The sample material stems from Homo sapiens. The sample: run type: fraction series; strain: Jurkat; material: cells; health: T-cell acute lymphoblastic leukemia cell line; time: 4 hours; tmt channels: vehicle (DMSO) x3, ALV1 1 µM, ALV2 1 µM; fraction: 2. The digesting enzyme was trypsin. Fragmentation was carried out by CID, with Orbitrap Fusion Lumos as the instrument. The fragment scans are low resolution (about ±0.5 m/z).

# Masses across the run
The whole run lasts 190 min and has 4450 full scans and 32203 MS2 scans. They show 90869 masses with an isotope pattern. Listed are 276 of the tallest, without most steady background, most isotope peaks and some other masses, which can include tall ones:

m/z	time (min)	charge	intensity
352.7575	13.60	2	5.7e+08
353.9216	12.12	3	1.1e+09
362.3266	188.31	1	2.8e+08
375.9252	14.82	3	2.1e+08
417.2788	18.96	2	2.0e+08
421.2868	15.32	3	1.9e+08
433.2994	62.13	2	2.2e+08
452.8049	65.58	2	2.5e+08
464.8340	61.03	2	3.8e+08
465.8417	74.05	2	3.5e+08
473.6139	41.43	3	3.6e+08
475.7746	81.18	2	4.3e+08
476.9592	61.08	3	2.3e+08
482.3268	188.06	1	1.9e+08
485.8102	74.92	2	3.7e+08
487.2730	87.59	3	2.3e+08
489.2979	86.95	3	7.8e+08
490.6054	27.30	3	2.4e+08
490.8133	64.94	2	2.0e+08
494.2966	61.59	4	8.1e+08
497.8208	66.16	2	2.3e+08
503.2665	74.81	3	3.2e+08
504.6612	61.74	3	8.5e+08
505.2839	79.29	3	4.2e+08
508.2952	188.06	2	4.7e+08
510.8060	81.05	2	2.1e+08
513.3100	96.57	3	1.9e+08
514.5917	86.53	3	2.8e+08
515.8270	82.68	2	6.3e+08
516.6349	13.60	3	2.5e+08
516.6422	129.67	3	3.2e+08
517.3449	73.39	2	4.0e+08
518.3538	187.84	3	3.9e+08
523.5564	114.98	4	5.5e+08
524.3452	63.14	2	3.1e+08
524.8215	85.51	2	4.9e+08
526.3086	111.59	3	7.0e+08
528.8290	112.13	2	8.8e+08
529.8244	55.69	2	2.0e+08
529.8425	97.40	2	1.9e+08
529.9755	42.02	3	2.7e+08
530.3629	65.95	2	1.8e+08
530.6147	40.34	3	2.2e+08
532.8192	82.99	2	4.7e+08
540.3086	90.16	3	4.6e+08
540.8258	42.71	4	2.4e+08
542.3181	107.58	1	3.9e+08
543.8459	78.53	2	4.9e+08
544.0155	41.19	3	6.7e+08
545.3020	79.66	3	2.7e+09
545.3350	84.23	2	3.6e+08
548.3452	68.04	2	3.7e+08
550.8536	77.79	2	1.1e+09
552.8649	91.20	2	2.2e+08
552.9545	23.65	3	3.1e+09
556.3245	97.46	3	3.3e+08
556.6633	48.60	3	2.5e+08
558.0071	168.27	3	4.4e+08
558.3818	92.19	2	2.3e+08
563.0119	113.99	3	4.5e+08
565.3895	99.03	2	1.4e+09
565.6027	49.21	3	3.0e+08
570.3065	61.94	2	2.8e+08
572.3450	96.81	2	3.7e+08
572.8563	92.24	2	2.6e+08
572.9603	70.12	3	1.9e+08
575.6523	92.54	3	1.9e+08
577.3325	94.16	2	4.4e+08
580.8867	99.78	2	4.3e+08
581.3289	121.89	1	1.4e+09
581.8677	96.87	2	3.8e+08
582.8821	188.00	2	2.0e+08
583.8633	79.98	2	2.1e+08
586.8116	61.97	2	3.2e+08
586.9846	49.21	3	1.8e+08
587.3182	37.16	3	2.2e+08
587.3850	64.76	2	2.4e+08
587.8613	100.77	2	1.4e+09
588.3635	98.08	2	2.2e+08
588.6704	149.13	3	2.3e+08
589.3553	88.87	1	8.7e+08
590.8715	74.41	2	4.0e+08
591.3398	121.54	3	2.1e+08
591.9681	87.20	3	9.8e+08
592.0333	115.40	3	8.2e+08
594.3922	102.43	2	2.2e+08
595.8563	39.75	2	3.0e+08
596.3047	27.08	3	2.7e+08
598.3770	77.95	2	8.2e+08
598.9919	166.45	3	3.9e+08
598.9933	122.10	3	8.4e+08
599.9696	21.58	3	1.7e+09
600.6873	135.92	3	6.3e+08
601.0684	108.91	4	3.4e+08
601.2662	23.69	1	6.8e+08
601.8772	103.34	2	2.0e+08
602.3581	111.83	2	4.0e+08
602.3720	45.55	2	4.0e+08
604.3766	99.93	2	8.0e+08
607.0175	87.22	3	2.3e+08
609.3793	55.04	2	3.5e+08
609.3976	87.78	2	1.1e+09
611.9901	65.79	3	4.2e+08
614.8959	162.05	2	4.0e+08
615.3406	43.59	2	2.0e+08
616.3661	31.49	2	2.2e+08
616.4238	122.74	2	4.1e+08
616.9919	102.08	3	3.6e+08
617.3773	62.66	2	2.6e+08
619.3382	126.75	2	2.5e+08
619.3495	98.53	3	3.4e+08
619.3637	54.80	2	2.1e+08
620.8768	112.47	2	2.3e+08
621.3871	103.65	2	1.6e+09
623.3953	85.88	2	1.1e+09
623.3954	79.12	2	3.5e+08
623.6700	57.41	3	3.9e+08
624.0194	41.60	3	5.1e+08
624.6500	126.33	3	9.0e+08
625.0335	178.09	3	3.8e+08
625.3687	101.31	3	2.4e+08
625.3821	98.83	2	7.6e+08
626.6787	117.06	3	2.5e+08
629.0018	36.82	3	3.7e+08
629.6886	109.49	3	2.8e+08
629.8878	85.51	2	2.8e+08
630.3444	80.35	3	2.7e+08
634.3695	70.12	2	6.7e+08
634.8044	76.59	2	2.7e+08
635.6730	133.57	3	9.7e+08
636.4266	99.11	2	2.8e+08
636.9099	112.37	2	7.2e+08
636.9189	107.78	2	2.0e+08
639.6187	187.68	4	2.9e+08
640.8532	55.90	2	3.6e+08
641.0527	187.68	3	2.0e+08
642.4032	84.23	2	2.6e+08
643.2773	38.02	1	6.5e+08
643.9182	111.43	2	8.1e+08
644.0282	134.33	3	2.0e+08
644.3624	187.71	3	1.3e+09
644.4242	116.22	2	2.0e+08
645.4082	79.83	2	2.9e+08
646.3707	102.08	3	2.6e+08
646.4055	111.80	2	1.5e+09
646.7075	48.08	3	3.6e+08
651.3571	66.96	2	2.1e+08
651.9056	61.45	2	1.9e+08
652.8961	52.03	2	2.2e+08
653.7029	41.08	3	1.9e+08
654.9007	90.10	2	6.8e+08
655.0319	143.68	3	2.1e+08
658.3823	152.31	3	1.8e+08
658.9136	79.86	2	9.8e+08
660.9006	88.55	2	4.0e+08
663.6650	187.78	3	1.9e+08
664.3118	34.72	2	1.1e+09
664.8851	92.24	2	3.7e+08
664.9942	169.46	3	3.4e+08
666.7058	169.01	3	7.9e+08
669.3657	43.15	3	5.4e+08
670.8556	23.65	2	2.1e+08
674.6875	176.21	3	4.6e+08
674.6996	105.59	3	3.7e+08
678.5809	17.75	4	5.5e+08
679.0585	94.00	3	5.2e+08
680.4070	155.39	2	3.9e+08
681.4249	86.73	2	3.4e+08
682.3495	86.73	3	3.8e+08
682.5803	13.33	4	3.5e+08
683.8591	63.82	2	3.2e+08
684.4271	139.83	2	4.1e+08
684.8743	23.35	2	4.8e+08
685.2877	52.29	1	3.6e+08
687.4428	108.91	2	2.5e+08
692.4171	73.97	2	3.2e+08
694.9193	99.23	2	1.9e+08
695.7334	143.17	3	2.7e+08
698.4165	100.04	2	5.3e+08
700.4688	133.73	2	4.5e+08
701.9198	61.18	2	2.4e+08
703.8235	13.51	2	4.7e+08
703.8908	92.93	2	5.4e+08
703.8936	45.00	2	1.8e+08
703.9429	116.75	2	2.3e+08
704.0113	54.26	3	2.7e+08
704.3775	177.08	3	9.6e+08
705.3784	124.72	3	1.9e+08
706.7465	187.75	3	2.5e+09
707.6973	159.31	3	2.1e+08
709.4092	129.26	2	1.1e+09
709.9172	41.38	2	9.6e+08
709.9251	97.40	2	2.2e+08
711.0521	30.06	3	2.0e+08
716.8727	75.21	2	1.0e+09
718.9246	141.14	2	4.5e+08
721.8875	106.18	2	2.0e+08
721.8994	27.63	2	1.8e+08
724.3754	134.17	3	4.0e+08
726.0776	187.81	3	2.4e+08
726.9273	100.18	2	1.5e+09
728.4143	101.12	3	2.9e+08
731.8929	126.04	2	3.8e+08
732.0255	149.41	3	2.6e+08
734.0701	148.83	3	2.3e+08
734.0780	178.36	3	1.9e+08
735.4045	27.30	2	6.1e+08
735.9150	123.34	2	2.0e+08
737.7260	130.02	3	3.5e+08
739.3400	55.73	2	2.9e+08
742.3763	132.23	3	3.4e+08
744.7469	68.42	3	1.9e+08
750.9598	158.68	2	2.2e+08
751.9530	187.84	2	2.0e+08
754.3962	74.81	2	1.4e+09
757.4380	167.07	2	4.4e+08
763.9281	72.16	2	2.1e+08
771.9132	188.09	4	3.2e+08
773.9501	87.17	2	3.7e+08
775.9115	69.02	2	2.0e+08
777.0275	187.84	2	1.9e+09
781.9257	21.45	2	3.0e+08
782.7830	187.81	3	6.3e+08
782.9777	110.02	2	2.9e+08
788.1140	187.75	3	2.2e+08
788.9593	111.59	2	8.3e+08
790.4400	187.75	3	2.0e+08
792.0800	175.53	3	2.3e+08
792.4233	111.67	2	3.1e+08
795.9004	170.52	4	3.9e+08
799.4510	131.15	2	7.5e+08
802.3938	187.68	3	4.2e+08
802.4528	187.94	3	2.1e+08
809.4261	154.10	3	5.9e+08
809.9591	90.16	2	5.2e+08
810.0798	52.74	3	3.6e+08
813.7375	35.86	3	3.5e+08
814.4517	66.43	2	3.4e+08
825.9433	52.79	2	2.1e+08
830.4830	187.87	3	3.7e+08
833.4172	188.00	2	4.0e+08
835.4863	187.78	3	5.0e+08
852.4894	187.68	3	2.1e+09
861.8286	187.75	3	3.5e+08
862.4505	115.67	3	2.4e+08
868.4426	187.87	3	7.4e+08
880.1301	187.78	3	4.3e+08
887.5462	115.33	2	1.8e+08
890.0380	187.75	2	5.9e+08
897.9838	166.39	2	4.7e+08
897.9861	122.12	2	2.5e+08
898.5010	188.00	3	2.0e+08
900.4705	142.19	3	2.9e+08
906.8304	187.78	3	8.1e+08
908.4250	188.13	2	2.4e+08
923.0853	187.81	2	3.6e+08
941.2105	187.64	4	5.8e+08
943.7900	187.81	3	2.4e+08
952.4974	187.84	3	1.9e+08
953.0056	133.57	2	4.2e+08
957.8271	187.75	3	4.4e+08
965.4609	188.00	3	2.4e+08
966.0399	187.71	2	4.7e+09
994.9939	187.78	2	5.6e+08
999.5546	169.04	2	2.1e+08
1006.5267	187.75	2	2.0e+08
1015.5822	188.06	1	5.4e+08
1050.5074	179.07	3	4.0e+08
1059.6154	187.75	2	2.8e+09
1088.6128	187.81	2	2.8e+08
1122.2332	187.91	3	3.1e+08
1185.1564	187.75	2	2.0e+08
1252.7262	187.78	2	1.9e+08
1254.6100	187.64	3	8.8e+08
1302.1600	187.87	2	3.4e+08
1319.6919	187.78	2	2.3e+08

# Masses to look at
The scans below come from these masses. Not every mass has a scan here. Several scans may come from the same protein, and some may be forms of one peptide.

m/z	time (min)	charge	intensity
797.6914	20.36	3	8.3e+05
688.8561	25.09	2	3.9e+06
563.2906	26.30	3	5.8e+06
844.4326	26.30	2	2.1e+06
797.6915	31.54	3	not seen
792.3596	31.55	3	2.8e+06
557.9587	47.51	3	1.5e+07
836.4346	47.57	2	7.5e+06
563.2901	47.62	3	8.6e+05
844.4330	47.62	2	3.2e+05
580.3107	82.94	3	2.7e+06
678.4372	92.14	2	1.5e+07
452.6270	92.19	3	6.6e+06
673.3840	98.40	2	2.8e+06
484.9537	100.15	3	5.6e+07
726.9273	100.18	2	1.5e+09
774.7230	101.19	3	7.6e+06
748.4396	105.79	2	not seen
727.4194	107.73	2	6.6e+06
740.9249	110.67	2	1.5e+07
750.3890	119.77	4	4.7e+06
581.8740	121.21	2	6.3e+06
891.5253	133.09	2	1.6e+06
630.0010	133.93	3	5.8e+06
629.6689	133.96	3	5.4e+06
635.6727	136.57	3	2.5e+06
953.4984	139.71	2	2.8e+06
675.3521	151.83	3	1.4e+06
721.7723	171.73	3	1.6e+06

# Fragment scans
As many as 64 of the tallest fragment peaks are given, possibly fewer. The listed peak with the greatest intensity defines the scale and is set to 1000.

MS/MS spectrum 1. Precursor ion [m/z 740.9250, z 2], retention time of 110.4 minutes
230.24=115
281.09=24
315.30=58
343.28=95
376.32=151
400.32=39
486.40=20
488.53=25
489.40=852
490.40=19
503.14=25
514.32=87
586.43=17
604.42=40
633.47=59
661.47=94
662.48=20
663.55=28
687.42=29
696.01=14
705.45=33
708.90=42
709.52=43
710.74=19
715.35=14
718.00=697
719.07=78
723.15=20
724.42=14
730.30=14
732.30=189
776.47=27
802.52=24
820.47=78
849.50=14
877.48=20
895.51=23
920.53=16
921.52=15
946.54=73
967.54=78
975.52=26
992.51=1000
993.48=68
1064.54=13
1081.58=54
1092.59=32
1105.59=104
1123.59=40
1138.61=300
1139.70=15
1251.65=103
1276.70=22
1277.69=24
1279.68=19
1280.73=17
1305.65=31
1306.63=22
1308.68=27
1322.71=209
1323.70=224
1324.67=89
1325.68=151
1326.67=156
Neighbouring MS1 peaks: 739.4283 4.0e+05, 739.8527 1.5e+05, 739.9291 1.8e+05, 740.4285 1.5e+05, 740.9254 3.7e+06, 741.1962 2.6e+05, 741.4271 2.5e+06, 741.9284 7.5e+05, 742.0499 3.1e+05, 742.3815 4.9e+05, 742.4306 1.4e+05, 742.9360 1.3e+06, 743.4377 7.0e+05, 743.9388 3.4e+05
Rank 1: (tmt)-IGNFS(fo)TDIK(tmt) (probable)
From: Plastin-2 (LCP1, P13796)
Fragment assignments: 315.30 -> a1 | 343.28 -> b1 | 376.32 -> y1 | 400.32 -> b2 | 489.40 -> y2 | 490.40 -> y2 13C | 514.32 -> b3 | 604.42 -> y3 | 633.47 -> a4 | 661.47 -> b4 | 662.48 -> b4 13C | 687.42 -> y4-H2O | 705.45 -> y4 | 776.47 -> b5 | 802.52 -> y5-H2O | 820.47 -> y5 | 877.48 -> b6 | 967.54 -> y6 | 975.52 -> b7-NH3 | 992.51 -> b7 | 993.48 -> b7 13C | 1081.58 -> y7 | 1105.59 -> b8 | 1138.61 -> y8 | 1139.70 -> y8 13C

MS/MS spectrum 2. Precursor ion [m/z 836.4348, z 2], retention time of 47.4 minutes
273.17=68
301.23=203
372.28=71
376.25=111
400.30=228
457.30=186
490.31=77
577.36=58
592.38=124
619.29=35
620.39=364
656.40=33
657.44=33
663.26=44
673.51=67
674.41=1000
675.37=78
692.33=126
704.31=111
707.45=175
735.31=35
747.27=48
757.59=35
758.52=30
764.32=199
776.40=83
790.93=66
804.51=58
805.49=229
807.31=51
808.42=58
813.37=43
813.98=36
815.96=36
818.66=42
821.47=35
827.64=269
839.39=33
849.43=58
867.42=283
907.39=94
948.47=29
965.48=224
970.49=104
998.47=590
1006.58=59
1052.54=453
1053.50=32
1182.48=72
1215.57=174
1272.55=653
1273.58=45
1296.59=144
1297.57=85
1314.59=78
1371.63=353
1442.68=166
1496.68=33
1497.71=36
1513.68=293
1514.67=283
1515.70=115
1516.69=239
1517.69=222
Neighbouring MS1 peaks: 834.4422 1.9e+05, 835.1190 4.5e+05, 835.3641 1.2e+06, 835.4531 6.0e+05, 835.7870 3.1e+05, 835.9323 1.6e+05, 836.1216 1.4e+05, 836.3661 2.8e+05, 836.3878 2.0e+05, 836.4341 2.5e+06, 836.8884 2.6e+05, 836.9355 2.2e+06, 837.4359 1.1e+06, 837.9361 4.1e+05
Rank 1: (tmt)-AVGYSC(cam)MPSNK(tmt) (secure)
From: Nucleoporin p54 (NUP54, Q7Z3B4)
Fragment assignments: 273.17 -> a1 | 301.23 -> b1 | 372.28 -> a2 | 376.25 -> y1 | 400.30 -> b2 | 457.30 -> b3 | 490.31 -> y2 | 577.36 -> y3 | 592.38 -> a4 | 620.39 -> b4 | 656.40 -> y4-H2O | 674.41 -> y4 | 675.37 -> y4 13C | 707.45 -> b5 | 805.49 -> y5 | 827.64 -> parent-H2O++ | 839.39 -> a6 | 849.43 -> b6-H2O | 867.42 -> b6 | 948.47 -> y6-NH3 | 965.48 -> y6 | 970.49 -> a7 | 998.47 -> b7 | 1052.54 -> y7 | 1053.50 -> y7 13C | 1182.48 -> b9 | 1215.57 -> y8 | 1272.55 -> y9 | 1273.58 -> y9 13C | 1296.59 -> b10 | 1297.57 -> b10 13C | 1371.63 -> y10

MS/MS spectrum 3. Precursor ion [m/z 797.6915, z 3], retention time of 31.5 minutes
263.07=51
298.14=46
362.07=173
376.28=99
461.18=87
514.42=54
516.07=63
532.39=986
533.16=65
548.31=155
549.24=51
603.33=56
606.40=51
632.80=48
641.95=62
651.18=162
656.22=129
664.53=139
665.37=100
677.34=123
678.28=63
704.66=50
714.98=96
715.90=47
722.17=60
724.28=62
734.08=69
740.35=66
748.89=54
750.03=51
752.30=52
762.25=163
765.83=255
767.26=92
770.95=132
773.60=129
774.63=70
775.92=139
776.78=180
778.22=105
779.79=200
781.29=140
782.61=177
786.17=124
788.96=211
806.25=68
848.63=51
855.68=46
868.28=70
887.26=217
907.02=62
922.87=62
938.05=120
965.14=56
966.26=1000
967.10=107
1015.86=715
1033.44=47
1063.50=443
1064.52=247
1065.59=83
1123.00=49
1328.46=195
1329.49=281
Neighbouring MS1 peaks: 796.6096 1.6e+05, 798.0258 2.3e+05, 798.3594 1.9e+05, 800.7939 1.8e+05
Rank 1: M(ox)DVVGTGQC(cam)HNIPC(cam)EEGDK(tmt) (secure)
From: Gamma-interferon-inducible protein 16 (IFI16, Q16666)
Fragment assignments: 263.07 -> b2 | 362.07 -> b3 | 376.28 -> y1 | 461.18 -> b4 | 532.39 -> y7++ | 548.31 -> y3 | 549.24 -> y3 13C | 656.22 -> b12-NH3++ or b12-H2O++ | 677.34 -> y4 | 678.28 -> y4 13C | 806.25 -> y5 | 887.26 -> y13++ | 922.87 -> b16++ | 966.26 -> y6 or y15++ | 1015.86 -> y16++ | 1063.50 -> y7 | 1064.52 -> y7 13C | 1123.00 -> y18++ | 1328.46 -> b12

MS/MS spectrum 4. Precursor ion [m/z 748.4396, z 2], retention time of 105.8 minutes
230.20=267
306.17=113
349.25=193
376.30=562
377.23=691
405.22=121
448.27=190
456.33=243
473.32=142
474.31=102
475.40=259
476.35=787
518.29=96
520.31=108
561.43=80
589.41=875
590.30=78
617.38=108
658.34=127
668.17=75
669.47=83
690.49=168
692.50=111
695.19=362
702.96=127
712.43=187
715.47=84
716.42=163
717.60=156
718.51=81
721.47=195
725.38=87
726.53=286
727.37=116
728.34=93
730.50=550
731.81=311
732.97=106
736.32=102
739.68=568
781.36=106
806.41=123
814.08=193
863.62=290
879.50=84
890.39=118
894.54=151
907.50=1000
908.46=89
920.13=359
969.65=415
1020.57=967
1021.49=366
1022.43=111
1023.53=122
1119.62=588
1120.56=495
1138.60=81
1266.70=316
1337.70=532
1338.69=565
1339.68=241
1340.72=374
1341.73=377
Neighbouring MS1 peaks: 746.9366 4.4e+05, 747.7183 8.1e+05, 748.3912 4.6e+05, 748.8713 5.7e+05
Rank 1: (tmt)-FVLC(cam)GTNVK(tmt) (secure)
From: Signal transducer and activator of transcription 4 (STAT4, Q14765)
Fragment assignments: 349.25 -> a1 | 376.30 -> y1 | 377.23 -> b1 | 448.27 -> a2 | 475.40 -> y2 | 476.35 -> b2 | 561.43 -> a3 | 589.41 -> y3 or b3 | 690.49 -> y4 | 721.47 -> a4 | 739.68 -> parent-H2O++ | 806.41 -> b5 | 879.50 -> a6 | 907.50 -> y6 | 908.46 -> y6 13C | 1020.57 -> y7 | 1119.62 -> y8

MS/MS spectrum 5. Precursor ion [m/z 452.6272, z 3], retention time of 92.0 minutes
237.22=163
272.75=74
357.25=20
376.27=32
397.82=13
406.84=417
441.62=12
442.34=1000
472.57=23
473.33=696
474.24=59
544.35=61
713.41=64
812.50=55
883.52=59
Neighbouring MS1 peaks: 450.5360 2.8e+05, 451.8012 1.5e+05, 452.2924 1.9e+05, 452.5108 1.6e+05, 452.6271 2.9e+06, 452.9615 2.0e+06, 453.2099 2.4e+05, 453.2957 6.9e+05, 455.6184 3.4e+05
Rank 1: (tmt)-LLEQVAPK(tmt) (secure)
From: Plastin-2 (LCP1, P13796)
Fragment assignments: 237.22 -> y2++ | 272.75 -> y3++ | 357.25 -> b4++ | 376.27 -> y1 | 406.84 -> b5++ | 442.34 -> b6++ | 473.33 -> y2 | 474.24 -> y2 13C | 544.35 -> y3 | 713.41 -> b4 | 812.50 -> b5 | 883.52 -> b6

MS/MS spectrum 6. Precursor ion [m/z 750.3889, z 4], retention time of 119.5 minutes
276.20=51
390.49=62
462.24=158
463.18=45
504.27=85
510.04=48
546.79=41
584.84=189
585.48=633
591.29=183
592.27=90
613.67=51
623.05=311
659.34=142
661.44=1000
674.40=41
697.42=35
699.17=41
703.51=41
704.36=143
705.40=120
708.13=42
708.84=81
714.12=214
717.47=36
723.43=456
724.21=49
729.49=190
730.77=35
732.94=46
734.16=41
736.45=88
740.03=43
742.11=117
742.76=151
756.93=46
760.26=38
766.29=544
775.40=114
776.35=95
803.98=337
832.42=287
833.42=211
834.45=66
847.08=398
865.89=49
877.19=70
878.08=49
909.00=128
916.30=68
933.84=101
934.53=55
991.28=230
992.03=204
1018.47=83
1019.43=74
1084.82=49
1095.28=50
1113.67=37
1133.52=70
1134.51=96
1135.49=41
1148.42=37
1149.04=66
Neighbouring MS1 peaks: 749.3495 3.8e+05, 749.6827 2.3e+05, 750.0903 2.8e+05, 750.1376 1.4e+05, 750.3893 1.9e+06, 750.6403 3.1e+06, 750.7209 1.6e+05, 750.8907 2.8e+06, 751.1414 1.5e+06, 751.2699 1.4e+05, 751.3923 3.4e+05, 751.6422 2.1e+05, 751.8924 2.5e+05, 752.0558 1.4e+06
Rank 1: (tmt)-YPALHK(tmt)PEN(deam)QDIDWGALEGETR (favoured); alternatively (tmt)-YPALHK(tmt)PENQ(deam)DIDWGALEGETR (outside chance)
These differ only in where the modification sits.
From: Plastin-2 (LCP1, P13796)
Fragment assignments under the best match: 276.20 -> y2 | 462.24 -> y4 | 463.18 -> y4 13C | 584.84 -> b6++ | 591.29 -> y5 | 592.27 -> y5 13C | 623.05 -> b12+++ | 661.44 -> b13+++ | 674.40 -> b4 | 704.36 -> y6 | 723.43 -> b14+++ | 742.11 -> b15+++ | 775.40 -> y7 | 832.42 -> y8 | 877.19 -> b11++ | 933.84 -> b12++ | 991.28 -> b13++ | 1018.47 -> y9 | 1133.52 -> y10

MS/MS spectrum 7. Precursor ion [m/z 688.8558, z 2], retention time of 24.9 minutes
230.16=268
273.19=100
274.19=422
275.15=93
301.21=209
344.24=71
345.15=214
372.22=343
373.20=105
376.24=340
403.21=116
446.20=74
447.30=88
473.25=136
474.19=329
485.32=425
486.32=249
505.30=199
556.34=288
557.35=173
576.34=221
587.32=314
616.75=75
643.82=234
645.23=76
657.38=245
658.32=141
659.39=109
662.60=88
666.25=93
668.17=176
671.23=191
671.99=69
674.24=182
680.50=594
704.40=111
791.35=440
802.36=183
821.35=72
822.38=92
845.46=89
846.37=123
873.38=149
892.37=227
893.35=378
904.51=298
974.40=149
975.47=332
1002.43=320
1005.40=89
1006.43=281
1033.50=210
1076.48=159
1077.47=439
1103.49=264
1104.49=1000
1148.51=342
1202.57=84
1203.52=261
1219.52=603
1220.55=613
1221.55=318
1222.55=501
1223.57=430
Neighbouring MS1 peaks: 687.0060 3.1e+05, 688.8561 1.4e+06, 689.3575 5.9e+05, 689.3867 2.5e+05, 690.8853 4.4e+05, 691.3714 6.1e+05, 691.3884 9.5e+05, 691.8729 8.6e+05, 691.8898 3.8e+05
Rank 1: (tmt)-AAIAEC(cam)EEVR (secure)
From: DNA-directed RNA polymerase II subunit GRINL1A (POLR2M, P0CAP2)
Fragment assignments: 273.19 -> a1 | 274.19 -> y2 | 301.21 -> b1 | 344.24 -> a2 | 372.22 -> b2 | 373.20 -> b2 13C | 403.21 -> y3 | 485.32 -> b3 | 556.34 -> b4 | 657.38 -> a5 | 674.24 -> y5-H2O | 821.35 -> y6 | 845.46 -> b6 | 892.37 -> y7 | 974.40 -> b7 | 1005.40 -> y8 | 1076.48 -> y9 | 1103.49 -> b8 | 1202.57 -> b9

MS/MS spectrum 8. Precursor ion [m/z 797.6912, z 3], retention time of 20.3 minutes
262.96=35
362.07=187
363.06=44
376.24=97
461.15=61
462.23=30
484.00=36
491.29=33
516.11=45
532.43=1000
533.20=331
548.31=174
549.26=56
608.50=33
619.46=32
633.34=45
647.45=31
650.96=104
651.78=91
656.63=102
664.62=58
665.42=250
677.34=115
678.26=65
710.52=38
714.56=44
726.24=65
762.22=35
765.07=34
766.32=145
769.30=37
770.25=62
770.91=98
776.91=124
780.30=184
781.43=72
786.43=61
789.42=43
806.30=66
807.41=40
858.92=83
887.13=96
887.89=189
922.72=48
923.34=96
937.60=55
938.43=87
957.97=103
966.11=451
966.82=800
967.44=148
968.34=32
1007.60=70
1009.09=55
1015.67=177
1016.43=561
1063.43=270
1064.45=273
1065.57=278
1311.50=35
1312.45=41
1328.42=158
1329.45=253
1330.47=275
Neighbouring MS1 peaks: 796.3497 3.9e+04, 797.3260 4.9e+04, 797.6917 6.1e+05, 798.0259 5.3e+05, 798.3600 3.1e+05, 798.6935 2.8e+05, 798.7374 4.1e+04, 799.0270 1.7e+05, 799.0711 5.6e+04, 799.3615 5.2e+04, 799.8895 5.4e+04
The same precursor as scan 3, but 11 min earlier. Recurring here: scan 3's y1, y3, y4, y5, y7, y7++, y13++ and y16++.
Rank 1: M(ox)DVVGTGQC(cam)HNIPC(cam)EEGDK(tmt) (secure)
From: Gamma-interferon-inducible protein 16 (IFI16, Q16666)
Fragment assignments: 262.96 -> b2 | 362.07 -> b3 | 363.06 -> b3 13C | 376.24 -> y1 | 461.15 -> b4 | 491.29 -> y2 | 532.43 -> y7++ | 548.31 -> y3 | 549.26 -> y3 13C | 677.34 -> y4 | 678.26 -> y4 13C | 714.56 -> y10++ | 789.42 -> y5-NH3 | 806.30 -> y5 | 807.41 -> y5 13C | 887.13 -> y13++ | 937.60 -> y14++ | 966.11 -> y15++ | 1015.67 -> y16++ | 1063.43 -> y7 | 1311.50 -> b12-NH3 | 1328.42 -> b12

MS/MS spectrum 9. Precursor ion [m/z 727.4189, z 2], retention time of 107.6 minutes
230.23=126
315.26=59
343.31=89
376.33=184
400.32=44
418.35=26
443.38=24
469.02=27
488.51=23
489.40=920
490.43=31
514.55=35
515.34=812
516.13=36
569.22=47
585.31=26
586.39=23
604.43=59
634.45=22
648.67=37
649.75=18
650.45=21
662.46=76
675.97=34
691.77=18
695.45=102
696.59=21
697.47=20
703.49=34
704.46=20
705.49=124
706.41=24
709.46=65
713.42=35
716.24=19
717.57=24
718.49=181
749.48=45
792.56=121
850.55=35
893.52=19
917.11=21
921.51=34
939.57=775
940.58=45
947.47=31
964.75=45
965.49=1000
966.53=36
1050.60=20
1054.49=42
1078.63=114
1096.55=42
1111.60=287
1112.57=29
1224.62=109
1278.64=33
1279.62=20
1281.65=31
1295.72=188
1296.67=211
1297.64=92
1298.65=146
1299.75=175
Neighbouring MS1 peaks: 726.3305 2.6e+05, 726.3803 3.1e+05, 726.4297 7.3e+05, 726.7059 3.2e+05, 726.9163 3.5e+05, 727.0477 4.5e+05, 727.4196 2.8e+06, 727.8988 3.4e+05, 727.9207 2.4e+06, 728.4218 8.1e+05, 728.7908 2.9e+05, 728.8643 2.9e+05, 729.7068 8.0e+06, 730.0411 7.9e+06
Compared with scan 1, the neutral mass is about 27.01 Da lighter. Recurring here: scan 1's b1, b2, y1, y2, y3 and y4. Moved by the same mass: scan 1's b5 to 749.48, b6 to 850.55, b7 to 965.49, b8 to 1078.63, y8 to 1111.60.
Rank 1: (tmt)-IGN(deam)FSTDIK(tmt) (secure)
From: Plastin-2 (LCP1, P13796)
Fragment assignments: 315.26 -> a1 | 343.31 -> b1 | 376.33 -> y1 | 400.32 -> b2 | 489.40 -> y2 | 490.43 -> y2 13C | 515.34 -> b3 | 604.43 -> y3 | 634.45 -> a4 | 662.46 -> b4 | 705.49 -> y4 | 706.41 -> y4 13C | 718.49 -> parent-H2O++ | 749.48 -> b5 | 792.56 -> y5 | 850.55 -> b6 | 921.51 -> y6-H2O | 939.57 -> y6 | 940.58 -> y6 13C | 947.47 -> b7-H2O | 965.49 -> b7 | 966.53 -> b7 13C | 1050.60 -> a8 | 1078.63 -> b8 | 1111.60 -> y8 | 1112.57 -> y8 13C

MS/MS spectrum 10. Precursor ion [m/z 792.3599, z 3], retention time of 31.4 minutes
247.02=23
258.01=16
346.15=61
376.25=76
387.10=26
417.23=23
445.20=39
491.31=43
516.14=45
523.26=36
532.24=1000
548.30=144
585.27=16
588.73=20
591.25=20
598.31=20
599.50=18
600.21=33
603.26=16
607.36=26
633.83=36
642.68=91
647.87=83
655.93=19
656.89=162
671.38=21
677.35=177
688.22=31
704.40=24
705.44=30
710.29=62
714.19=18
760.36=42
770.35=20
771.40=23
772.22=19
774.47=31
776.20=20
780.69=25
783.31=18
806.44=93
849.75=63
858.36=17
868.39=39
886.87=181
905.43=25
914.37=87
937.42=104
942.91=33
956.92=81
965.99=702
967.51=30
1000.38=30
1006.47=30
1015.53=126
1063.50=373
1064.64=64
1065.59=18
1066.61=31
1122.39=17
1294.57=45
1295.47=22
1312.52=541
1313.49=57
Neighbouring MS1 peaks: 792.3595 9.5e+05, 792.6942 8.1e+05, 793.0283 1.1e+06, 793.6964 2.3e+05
Compared with scan 8, the neutral mass is about 15.99 Da lighter. Shared peaks include that scan's y4, y5, y7, y7++, y13++, y14++, y15++ and y16++. Moved by the same mass: scan 8's b2 to 247.02, b3 to 346.15, b4 to 445.20, b12 to 1312.52.
Rank 1: MDVVGTGQC(cam)HNIPC(cam)EEGDK(tmt) (secure)
From: Gamma-interferon-inducible protein 16 (IFI16, Q16666)
Fragment assignments: 247.02 -> b2 | 346.15 -> b3 | 376.25 -> y1 | 417.23 -> a4 | 445.20 -> b4 | 491.31 -> y2 | 532.24 -> y7++ | 548.30 -> y3 | 600.21 -> b11++ | 603.26 -> b6 | 647.87 -> b12-H2O++ | 656.89 -> b12++ | 677.35 -> y4 | 760.36 -> a8 | 771.40 -> b8-NH3 | 806.44 -> y5 | 886.87 -> y13++ | 905.43 -> b16-H2O++ | 914.37 -> b16++ | 937.42 -> y14++ | 942.91 -> b17++ | 956.92 -> y15-H2O++ | 965.99 -> y15++ | 1000.38 -> b18++ | 1006.47 -> y16-H2O++ | 1015.53 -> y16++ | 1063.50 -> y7 | 1064.64 -> y7 13C | 1294.57 -> b12-H2O | 1295.47 -> b12-H2O 13C | 1312.52 -> b12 | 1313.49 -> b12 13C

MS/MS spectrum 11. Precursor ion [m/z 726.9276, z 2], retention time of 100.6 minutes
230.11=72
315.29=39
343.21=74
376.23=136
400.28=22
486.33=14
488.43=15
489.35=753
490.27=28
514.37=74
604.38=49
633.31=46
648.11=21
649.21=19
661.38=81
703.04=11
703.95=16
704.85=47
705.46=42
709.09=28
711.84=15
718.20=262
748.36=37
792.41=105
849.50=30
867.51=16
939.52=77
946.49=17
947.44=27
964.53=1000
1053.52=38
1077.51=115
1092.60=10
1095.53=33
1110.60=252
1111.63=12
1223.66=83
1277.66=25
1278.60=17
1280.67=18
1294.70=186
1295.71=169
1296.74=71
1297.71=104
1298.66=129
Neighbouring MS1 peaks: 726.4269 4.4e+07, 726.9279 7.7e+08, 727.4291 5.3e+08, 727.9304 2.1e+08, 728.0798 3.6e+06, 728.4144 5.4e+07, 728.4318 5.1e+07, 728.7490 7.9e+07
Against scan 9, this peptide measures about 0.98 Da lighter. The peaks in common include that scan's b1, b2, y1, y2, y3, y4, y5 and y6.
Rank 1: (tmt)-IGNFSTDIK(tmt) (secure)
From: Plastin-2 (LCP1, P13796)
Fragment assignments: 315.29 -> a1 | 343.21 -> b1 | 376.23 -> y1 | 400.28 -> b2 | 486.33 -> a3 | 489.35 -> y2 | 490.27 -> y2 13C | 514.37 -> b3 | 604.38 -> y3 | 633.31 -> a4 | 661.38 -> b4 | 705.46 -> y4 | 718.20 -> parent-H2O++ | 748.36 -> b5 | 792.41 -> y5 | 849.50 -> b6 | 939.52 -> y6 | 946.49 -> b7-H2O | 947.44 -> b7-NH3 | 964.53 -> b7 | 1053.52 -> y7 | 1077.51 -> b8 | 1092.60 -> y8-H2O | 1110.60 -> y8 | 1111.63 -> y8 13C

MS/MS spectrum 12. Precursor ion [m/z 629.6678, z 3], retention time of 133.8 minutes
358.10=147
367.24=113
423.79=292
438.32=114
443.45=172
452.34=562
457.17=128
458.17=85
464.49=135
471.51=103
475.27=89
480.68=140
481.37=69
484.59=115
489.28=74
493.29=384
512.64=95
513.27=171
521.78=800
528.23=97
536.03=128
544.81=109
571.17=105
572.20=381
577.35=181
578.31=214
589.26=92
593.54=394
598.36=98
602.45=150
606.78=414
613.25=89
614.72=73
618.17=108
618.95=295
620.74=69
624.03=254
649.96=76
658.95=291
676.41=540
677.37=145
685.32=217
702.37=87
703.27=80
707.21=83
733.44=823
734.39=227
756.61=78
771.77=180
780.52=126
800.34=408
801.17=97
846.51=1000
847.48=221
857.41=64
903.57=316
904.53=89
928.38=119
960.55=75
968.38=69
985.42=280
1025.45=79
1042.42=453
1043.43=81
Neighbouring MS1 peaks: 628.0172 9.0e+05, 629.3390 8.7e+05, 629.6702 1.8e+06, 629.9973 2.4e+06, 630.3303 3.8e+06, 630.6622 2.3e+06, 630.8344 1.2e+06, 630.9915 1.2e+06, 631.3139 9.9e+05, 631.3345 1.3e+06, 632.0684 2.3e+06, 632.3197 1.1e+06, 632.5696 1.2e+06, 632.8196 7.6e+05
Rank 1: none found

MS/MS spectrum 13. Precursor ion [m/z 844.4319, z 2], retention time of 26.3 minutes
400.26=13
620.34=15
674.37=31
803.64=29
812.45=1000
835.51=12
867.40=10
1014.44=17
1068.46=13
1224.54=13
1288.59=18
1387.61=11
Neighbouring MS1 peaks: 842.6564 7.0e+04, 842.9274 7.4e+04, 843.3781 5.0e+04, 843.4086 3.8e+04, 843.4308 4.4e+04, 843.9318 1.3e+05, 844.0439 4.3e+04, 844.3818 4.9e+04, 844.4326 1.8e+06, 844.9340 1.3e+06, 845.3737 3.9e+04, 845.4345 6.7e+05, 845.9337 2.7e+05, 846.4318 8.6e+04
Against scan 2, this peptide measures about 15.99 Da heavier. Shared peaks include scan 2's b2, b4, b6 and y4. Shifted by that mass: that scan's b7 to 1014.44, y7 to 1068.46, y9 to 1288.59, y10 to 1387.61.
Rank 1: (tmt)-AVGYSC(cam)M(ox)PSNK(tmt) (probable)
From: Nucleoporin p54 (NUP54, Q7Z3B4)
Fragment assignments: 400.26 -> b2 | 620.34 -> b4 | 674.37 -> y4 | 803.64 -> y5-H2O | 867.40 -> b6 | 1014.44 -> b7 | 1068.46 -> y7 | 1288.59 -> y9 | 1387.61 -> y10

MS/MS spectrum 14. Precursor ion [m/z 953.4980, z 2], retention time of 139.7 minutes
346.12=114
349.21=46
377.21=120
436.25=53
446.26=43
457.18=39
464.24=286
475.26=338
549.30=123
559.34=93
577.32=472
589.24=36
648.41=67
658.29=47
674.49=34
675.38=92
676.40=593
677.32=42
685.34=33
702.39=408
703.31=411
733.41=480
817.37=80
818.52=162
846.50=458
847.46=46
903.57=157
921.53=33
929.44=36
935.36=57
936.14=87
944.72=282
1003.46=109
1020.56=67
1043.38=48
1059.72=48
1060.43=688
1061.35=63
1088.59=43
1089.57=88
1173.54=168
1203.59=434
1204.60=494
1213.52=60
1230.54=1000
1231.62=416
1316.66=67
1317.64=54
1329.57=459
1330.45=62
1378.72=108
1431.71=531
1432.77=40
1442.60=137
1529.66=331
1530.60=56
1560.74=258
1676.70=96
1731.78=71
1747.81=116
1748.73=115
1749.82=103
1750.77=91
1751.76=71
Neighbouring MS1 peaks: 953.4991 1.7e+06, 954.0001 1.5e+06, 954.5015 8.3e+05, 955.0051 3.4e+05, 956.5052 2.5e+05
Rank 1: (tmt)-FSLVGIGGQDLN(deam)EGNR (favoured); alternatively (tmt)-FSLVGIGGQ(deam)DLNEGNR (outside chance)
These differ only in where the modification sits.
From: Plastin-2 (LCP1, P13796)
Fragment assignments under the best match: 346.12 -> y3 | 349.21 -> a1 | 377.21 -> b1 | 436.25 -> a2 | 446.26 -> b2-H2O | 457.18 -> y4-H2O | 464.24 -> b2 | 475.26 -> y4 | 549.30 -> a3 | 559.34 -> b3-H2O | 577.32 -> b3 | 648.41 -> a4 | 658.29 -> b4-H2O | 676.40 -> b4 | 677.32 -> b4 13C | 685.34 -> y6-H2O | 703.31 -> y6 | 733.41 -> b5 | 818.52 -> a6 | 846.50 -> b6 | 847.46 -> b6 13C | 903.57 -> b7 | 929.44 -> y8-NH3 | 944.72 -> parent-H2O++ | 1003.46 -> y9 | 1043.38 -> y10-NH3 | 1060.43 -> y10 | 1061.35 -> y10 13C | 1088.59 -> b9 | 1173.54 -> y11 | 1203.59 -> b10 | 1213.52 -> y12-NH3 | 1230.54 -> y12 | 1231.62 -> y12 13C | 1316.66 -> b11 | 1317.64 -> b11 13C | 1329.57 -> y13 | 1330.45 -> y13 13C | 1431.71 -> b12 | 1432.77 -> b12 13C | 1442.60 -> y14 | 1529.66 -> y15 | 1530.60 -> y15 13C | 1560.74 -> b13 | 1731.78 -> b15

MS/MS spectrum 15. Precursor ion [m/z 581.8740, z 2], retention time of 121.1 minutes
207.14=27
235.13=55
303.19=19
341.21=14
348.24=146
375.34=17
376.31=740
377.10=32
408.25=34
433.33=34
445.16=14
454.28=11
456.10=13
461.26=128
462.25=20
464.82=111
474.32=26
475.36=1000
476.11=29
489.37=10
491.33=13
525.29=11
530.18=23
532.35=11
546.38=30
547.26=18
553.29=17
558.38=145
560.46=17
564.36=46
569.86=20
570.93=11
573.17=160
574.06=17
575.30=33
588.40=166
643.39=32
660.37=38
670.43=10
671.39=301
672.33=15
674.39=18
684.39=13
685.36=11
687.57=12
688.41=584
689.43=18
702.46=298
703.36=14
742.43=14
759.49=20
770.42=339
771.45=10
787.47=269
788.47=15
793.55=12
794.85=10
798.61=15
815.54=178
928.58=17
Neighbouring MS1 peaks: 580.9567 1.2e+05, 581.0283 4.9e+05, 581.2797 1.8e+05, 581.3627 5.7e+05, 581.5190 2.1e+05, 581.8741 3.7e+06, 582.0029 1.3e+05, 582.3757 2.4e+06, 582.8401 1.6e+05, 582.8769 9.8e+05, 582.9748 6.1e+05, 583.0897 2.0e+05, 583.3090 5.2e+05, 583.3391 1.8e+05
Rank 1: AYILNLVK(tmt) (secure)
From: T-complex protein 1 subunit delta (CCT4, P50991)
Fragment assignments: 207.14 -> a2 | 235.13 -> b2 | 348.24 -> b3 | 376.31 -> y1 | 408.25 -> y5++ | 433.33 -> a4 | 461.26 -> b4 | 462.25 -> b4 13C | 464.82 -> y6++ | 475.36 -> y2 | 546.38 -> y7++ | 558.38 -> b5-NH3 | 573.17 -> parent-H2O++ | 575.30 -> b5 | 588.40 -> y3 | 660.37 -> a6 | 671.39 -> b6-NH3 | 672.33 -> b6-NH3 13C | 688.41 -> b6 | 689.43 -> b6 13C | 702.46 -> y4 | 703.36 -> y4 13C | 759.49 -> a7 | 770.42 -> b7-NH3 | 771.45 -> b7-NH3 13C | 787.47 -> b7 | 788.47 -> b7 13C | 815.54 -> y5

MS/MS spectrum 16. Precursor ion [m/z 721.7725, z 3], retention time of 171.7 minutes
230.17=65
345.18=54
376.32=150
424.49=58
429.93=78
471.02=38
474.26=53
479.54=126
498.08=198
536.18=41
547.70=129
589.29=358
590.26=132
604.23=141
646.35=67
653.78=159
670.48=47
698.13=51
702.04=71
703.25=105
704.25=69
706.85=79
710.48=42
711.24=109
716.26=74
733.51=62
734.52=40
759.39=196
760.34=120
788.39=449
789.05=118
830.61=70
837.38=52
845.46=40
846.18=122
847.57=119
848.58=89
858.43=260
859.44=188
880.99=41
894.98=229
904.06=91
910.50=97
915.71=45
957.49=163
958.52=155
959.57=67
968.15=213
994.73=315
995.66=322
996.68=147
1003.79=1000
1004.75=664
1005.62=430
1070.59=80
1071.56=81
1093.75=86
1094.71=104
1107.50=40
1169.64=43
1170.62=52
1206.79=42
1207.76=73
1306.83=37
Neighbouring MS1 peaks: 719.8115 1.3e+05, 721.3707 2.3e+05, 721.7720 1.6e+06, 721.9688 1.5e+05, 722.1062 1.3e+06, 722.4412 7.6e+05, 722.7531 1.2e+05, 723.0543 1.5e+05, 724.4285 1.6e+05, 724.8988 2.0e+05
Rank 1: (tmt)-DEDGLVVLVFNK(tmt)K(tmt) (secure)
From: Nucleoporin p54 (NUP54, Q7Z3B4)
Fragment assignments: 345.18 -> b1 | 376.32 -> y1 | 424.49 -> y3++ | 429.93 -> b6++ | 474.26 -> b2 | 479.54 -> b7++ | 498.08 -> y4++ | 589.29 -> b3 | 590.26 -> b3 13C | 604.23 -> y6++ | 646.35 -> b4 | 653.78 -> y7++ | 703.25 -> y8++ | 733.51 -> y2 | 759.39 -> b5 | 760.34 -> b5 13C | 788.39 -> y10++ | 830.61 -> y3-NH3 | 845.46 -> y11++ | 847.57 -> y3 | 858.43 -> b6 | 894.98 -> b12++ | 910.50 -> y12++ | 957.49 -> b7 | 994.73 -> y4 | 1070.59 -> b8 | 1093.75 -> y5 | 1169.64 -> b9 | 1206.79 -> y6

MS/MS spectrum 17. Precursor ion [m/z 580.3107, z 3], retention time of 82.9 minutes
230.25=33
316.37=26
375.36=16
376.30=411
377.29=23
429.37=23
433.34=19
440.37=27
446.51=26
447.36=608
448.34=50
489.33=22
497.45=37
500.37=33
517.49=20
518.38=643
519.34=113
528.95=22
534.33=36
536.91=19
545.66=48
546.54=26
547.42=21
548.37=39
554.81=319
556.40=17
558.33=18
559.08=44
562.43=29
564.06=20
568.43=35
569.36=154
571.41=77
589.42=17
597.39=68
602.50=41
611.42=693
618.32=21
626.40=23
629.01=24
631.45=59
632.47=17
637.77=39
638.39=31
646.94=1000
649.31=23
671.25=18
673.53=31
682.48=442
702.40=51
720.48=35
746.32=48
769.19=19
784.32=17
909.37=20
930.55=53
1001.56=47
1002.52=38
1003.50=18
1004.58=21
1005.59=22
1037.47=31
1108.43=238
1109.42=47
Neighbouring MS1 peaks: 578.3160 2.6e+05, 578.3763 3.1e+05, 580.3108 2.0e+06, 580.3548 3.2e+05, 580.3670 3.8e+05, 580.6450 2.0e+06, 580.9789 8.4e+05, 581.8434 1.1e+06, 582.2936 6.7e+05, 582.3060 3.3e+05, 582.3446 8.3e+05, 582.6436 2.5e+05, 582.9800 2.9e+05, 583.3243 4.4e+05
Rank 1: NSTTDQVYQAIAAK(tmt) (secure)
From: Sorting nexin-27 (SNX27, Q96L92)
Fragment assignments: 376.30 -> y1 | 377.29 -> y1 13C | 447.36 -> y2 | 448.34 -> y2 13C | 497.45 -> y7++ | 500.37 -> y3-H2O | 518.38 -> y3 | 554.81 -> b10++ | 631.45 -> y4 | 632.47 -> y4 13C | 646.94 -> b12++ | 682.48 -> b13++ | 702.40 -> y5 | 746.32 -> b7 | 909.37 -> b8 | 1037.47 -> b9 | 1108.43 -> b10 | 1109.42 -> b10 13C

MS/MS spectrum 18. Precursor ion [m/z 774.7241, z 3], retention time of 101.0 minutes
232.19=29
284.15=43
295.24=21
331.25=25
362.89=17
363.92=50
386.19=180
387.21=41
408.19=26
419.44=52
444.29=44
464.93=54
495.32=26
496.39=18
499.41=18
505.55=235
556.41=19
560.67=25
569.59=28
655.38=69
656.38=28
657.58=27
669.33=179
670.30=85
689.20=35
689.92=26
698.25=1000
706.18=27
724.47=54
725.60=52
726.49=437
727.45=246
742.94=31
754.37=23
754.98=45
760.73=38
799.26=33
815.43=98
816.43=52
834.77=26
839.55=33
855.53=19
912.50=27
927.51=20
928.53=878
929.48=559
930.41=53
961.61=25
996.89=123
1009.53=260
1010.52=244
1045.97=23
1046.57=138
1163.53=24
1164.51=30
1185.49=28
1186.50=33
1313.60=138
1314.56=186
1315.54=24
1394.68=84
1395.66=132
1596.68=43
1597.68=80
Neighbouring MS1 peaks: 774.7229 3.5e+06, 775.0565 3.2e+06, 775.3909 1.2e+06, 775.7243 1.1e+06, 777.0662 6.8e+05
Rank 1: (tmt)-GPDGVC(cam)IPC(cam)QPGEPGQLVGR (secure)
From: Long-chain fatty acid transport protein 4 (SLC27A4, Q6P1M0)
Fragment assignments: 232.19 -> y2 | 331.25 -> y3 | 363.92 -> y7++ | 444.29 -> y4 | 499.41 -> b3 | 505.55 -> y10++ | 556.41 -> b4 | 569.59 -> y11++ | 655.38 -> b5 | 656.38 -> b5 13C | 698.25 -> y13++ | 726.49 -> y7 | 727.45 -> y7 13C | 754.37 -> y14++ | 815.43 -> b6 | 816.43 -> b6 13C | 855.53 -> y8 | 928.53 -> b7 | 929.48 -> b7 13C | 996.89 -> b17++ | 1009.53 -> y10 | 1045.97 -> b18++ | 1185.49 -> b9 | 1313.60 -> b10 | 1394.68 -> y13 | 1596.68 -> b13

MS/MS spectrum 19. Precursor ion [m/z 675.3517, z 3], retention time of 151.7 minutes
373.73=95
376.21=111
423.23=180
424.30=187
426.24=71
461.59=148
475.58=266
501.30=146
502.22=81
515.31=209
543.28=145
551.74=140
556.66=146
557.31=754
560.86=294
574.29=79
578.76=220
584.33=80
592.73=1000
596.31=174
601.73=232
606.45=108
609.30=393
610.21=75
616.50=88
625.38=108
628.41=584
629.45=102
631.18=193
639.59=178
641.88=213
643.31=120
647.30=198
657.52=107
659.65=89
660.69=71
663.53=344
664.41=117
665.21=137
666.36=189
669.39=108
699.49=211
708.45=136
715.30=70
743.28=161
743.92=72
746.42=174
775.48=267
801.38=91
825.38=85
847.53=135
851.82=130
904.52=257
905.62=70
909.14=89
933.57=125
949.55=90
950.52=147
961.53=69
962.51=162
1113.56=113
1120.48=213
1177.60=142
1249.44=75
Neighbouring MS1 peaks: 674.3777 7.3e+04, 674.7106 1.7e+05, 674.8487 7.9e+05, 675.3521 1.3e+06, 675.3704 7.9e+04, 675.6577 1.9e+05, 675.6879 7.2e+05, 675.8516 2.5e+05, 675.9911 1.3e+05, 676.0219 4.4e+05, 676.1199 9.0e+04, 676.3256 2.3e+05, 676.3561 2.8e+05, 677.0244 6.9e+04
Rank 1: (tmt)-TALIFEGTDTHWTFR (secure)
From: Long-chain fatty acid transport protein 4 (SLC27A4, Q6P1M0)
Fragment assignments: 373.73 -> y5++ | 423.23 -> y3 | 424.30 -> y6++ | 515.31 -> b3 | 560.86 -> y9++ | 609.30 -> y4 | 610.21 -> y4 13C | 625.38 -> y10++ | 628.41 -> b4 | 629.45 -> b4 13C | 669.39 -> parent-H2O+++ | 708.45 -> b11++ | 746.42 -> y5 | 775.48 -> b5 | 801.38 -> b12++ | 847.53 -> y14++ or y6 | 904.52 -> b6 | 905.62 -> b6 13C | 961.53 -> b7 | 962.51 -> y7 | 1120.48 -> y9 | 1177.60 -> b9 | 1249.44 -> y10

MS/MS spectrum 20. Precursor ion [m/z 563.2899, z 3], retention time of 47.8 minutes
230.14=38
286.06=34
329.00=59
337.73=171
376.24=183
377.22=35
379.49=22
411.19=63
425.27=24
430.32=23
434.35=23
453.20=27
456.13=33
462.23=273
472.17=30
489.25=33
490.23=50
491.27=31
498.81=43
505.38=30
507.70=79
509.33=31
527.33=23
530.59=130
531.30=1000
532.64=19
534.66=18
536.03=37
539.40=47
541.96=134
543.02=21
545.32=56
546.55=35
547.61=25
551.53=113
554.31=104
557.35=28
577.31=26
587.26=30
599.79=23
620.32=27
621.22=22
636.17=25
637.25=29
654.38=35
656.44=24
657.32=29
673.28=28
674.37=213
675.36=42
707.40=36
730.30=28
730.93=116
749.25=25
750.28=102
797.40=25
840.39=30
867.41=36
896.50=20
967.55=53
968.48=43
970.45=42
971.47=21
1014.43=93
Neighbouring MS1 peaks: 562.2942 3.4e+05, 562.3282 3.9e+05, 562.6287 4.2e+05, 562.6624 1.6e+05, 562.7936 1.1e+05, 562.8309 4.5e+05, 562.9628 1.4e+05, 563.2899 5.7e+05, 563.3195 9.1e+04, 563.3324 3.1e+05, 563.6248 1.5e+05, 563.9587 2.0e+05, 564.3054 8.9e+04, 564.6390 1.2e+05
Same neutral mass as scan 13, at another charge, but 22 min later. Shared peaks include that scan's b4, b6, b7 and y4.
Rank 1: (tmt)-AVGYSC(cam)M(ox)PSNK(tmt) (secure)
From: Nucleoporin p54 (NUP54, Q7Z3B4)
Fragment assignments: 337.73 -> y4++ | 376.24 -> y1 | 377.22 -> y1 13C | 411.19 -> y5++ | 490.23 -> y2 | 577.31 -> y3 | 620.32 -> b4 | 674.37 -> y4 | 675.36 -> y4 13C | 707.40 -> b5 | 867.41 -> b6 | 1014.43 -> b7

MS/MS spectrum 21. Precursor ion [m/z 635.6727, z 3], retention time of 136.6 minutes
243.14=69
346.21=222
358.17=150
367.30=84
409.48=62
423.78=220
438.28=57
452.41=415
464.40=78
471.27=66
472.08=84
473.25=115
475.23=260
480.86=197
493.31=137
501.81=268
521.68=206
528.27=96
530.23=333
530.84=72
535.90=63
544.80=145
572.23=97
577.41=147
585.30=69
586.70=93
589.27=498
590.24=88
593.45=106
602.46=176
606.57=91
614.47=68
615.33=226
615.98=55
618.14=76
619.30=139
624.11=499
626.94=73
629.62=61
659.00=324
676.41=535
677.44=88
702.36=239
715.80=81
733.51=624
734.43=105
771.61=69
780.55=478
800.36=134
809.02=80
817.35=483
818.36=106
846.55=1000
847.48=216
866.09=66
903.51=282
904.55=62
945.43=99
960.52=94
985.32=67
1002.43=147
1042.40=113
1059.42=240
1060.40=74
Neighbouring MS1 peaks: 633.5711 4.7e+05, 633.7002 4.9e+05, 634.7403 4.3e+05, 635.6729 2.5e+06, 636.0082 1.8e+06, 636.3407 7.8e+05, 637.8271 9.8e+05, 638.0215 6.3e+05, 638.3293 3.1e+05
Rank 1: (tmt)-FSLVGIGGQDLNEGNR (secure)
From: Plastin-2 (LCP1, P13796)
Fragment assignments: 346.21 -> y3 | 452.41 -> b7++ | 473.25 -> y8++ | 475.23 -> y4 | 480.86 -> b8++ | 501.81 -> y9++ | 530.23 -> y10++ | 535.90 -> b9-H2O++ | 544.80 -> b9++ | 572.23 -> y5-NH3 | 577.41 -> b3 | 586.70 -> y11++ | 589.27 -> y5 | 590.24 -> y5 13C | 593.45 -> b10-H2O++ | 602.46 -> b10++ | 615.33 -> y12++ | 659.00 -> b11++ | 676.41 -> b4 | 677.44 -> b4 13C | 702.36 -> y6 | 715.80 -> b12++ | 733.51 -> b5 | 734.43 -> b5 13C | 771.61 -> b13-H2O++ | 780.55 -> b13++ | 800.36 -> y7-NH3 | 809.02 -> b14++ | 817.35 -> y7 | 818.36 -> y7 13C | 846.55 -> b6 | 847.48 -> b6 13C | 866.09 -> b15++ | 903.51 -> b7 | 904.55 -> b7 13C | 945.43 -> y8 | 960.52 -> b8 | 1002.43 -> y9 | 1059.42 -> y10 | 1060.40 -> y10 13C

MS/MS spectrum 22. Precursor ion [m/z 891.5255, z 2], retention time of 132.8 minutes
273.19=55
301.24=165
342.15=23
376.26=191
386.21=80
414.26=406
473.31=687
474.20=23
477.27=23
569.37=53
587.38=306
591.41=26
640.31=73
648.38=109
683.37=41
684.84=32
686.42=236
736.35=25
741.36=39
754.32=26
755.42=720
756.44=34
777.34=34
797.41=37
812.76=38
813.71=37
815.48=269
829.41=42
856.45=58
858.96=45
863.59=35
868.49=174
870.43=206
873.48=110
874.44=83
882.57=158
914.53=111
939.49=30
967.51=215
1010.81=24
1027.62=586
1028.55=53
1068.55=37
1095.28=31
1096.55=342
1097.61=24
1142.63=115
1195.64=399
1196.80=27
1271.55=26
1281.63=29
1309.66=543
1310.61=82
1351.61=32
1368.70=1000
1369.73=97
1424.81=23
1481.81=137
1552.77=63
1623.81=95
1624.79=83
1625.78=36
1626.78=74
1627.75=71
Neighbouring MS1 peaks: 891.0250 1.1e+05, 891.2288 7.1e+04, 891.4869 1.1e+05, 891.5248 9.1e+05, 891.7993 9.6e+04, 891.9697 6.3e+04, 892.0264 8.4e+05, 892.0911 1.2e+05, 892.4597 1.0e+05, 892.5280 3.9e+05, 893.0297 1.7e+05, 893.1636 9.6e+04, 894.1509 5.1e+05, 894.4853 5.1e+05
Rank 1: (tmt)-ALPEDLVEVNPK(tmt) (secure)
From: Plastin-2 (LCP1, P13796)
Fragment assignments: 273.19 -> a1 | 301.24 -> b1 | 376.26 -> y1 | 386.21 -> a2 | 414.26 -> b2 | 473.31 -> y2 | 474.20 -> y2 13C | 569.37 -> y3-H2O | 587.38 -> y3 | 640.31 -> b4 | 684.84 -> y10++ | 686.42 -> y4 | 741.36 -> y11++ | 755.42 -> b5 | 756.44 -> b5 13C | 797.41 -> y5-H2O | 815.48 -> y5 | 868.49 -> b6 | 882.57 -> parent-H2O++ | 914.53 -> y6 | 939.49 -> a7 | 967.51 -> b7 | 1027.62 -> y7 | 1028.55 -> y7 13C | 1068.55 -> a8 | 1096.55 -> b8 | 1097.61 -> b8 13C | 1142.63 -> y8 | 1195.64 -> b9 | 1196.80 -> b9 13C | 1271.55 -> y9 | 1281.63 -> a10 | 1309.66 -> b10 | 1310.61 -> b10 13C | 1351.61 -> y10-NH3 | 1368.70 -> y10 | 1369.73 -> y10 13C | 1481.81 -> y11

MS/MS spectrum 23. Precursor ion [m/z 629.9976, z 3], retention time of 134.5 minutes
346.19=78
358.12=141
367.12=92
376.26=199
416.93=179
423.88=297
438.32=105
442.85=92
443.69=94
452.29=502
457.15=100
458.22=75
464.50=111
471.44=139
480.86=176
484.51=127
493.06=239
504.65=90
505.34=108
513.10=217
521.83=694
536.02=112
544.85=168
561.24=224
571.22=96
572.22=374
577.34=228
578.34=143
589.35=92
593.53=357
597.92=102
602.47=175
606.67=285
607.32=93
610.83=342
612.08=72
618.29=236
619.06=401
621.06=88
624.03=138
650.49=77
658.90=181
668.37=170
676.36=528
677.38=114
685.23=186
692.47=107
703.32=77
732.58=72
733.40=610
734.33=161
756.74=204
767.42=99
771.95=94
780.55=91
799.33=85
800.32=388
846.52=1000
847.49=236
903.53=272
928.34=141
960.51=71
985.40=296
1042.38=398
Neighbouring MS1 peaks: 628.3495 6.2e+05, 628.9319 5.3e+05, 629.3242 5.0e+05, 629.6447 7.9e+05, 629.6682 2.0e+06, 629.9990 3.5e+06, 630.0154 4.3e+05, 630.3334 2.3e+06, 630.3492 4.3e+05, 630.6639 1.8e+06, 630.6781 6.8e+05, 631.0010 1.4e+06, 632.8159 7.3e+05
Against scan 21, the neutral mass is about 17.03 Da lighter. Recurring here: scan 21's b7, b7++, b8, b8++, b9++, b10++, b11++ and y3. Moved by the same mass, divided by the ion's charge: scan 21's b13++ to 771.95, y5 to 572.22, y6 to 685.23, y7 to 800.32, y8 to 928.34.
Rank 1: (tmt)-FSLVGIGGQDLN(-nh3)EGNR (favoured); alternatively (tmt)-FSLVGIGGQDLNEGN(-nh3)R (outside chance)
These differ only in where the modification sits.
From: Plastin-2 (LCP1, P13796), if the peptide is right
Fragment assignments under the best match: 346.19 -> y3 | 452.29 -> b7++ | 457.15 -> y4-H2O | 480.86 -> b8++ | 521.83 -> y10++ | 544.85 -> b9++ | 572.22 -> y5 | 577.34 -> b3 | 593.53 -> b10-H2O++ | 602.47 -> b10++ | 606.67 -> y12++ | 624.03 -> parent-H2O+++ | 658.90 -> b11++ | 676.36 -> b4 | 677.38 -> b4 13C | 685.23 -> y6 | 733.40 -> b5 | 734.33 -> b5 13C | 771.95 -> b13++ | 800.32 -> y7 | 846.52 -> b6 | 847.49 -> b6 13C | 903.53 -> b7 | 928.34 -> y8 | 960.51 -> b8 | 985.40 -> y9 | 1042.38 -> y10

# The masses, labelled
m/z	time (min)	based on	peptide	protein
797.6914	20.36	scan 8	M(ox)DVVGTGQC(cam)HNIPC(cam)EEGDK(tmt)	IFI16
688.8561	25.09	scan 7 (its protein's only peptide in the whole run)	(tmt)-AAIAEC(cam)EEVR	POLR2M (rests on one peptide)
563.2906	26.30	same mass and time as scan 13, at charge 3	(tmt)-AVGYSC(cam)M(ox)PSNK(tmt)	NUP54
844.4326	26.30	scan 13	(tmt)-AVGYSC(cam)M(ox)PSNK(tmt)	NUP54
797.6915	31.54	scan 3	M(ox)DVVGTGQC(cam)HNIPC(cam)EEGDK(tmt)	IFI16
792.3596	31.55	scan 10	MDVVGTGQC(cam)HNIPC(cam)EEGDK(tmt)	IFI16
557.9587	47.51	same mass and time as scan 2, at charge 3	(tmt)-AVGYSC(cam)MPSNK(tmt)	NUP54
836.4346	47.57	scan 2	(tmt)-AVGYSC(cam)MPSNK(tmt)	NUP54
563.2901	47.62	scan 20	(tmt)-AVGYSC(cam)M(ox)PSNK(tmt)	NUP54
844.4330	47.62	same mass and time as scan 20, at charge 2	(tmt)-AVGYSC(cam)M(ox)PSNK(tmt)	NUP54
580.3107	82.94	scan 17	NSTTDQVYQAIAAK(tmt)	SNX27
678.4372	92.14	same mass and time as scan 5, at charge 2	(tmt)-LLEQVAPK(tmt)	LCP1
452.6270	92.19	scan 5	(tmt)-LLEQVAPK(tmt)	LCP1
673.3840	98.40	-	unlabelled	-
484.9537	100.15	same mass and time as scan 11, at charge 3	(tmt)-IGNFSTDIK(tmt)	LCP1
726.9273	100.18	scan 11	(tmt)-IGNFSTDIK(tmt)	LCP1
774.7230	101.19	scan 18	(tmt)-GPDGVC(cam)IPC(cam)QPGEPGQLVGR	SLC27A4
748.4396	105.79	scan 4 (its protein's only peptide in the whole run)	(tmt)-FVLC(cam)GTNVK(tmt)	STAT4 (rests on one peptide)
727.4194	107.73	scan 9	(tmt)-IGN(deam)FSTDIK(tmt)	LCP1
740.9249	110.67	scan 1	(tmt)-IGNFS(fo)TDIK(tmt)	LCP1
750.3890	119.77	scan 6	(tmt)-YPALHK(tmt)PEN(deam)QDIDWGALEGETR (site uncertain)	LCP1
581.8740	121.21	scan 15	AYILNLVK(tmt)	CCT4
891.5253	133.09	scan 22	(tmt)-ALPEDLVEVNPK(tmt)	LCP1
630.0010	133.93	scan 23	(tmt)-FSLVGIGGQDLN(-nh3)EGNR (uncertain)	LCP1, if the peptide is right
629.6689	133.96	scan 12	unlabelled	-
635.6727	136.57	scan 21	(tmt)-FSLVGIGGQDLNEGNR	LCP1
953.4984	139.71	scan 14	(tmt)-FSLVGIGGQDLN(deam)EGNR (site uncertain)	LCP1
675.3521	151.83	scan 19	(tmt)-TALIFEGTDTHWTFR	SLC27A4
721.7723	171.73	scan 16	(tmt)-DEDGLVVLVFNK(tmt)K(tmt)	NUP54

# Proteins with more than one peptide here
- Scans 1, 5, 6, 9, 11, 14, 21 and 22: 5 peptides of Plastin-2 (LCP1, P13796). These scans cover residues 286-294, 302-309, 374-395, 473-488 and 599-610 of its 627 residues. Scan 23 may belong here too.
- Scans 2, 13, 16 and 20: 2 peptides of Nucleoporin p54 (NUP54, Q7Z3B4). These scans cover residues 175-198 of its 507 residues.
- Scans 18 and 19: 2 peptides of Long-chain fatty acid transport protein 4 (SLC27A4, Q6P1M0). These scans cover residues 91-105 and 431-450 of its 643 residues.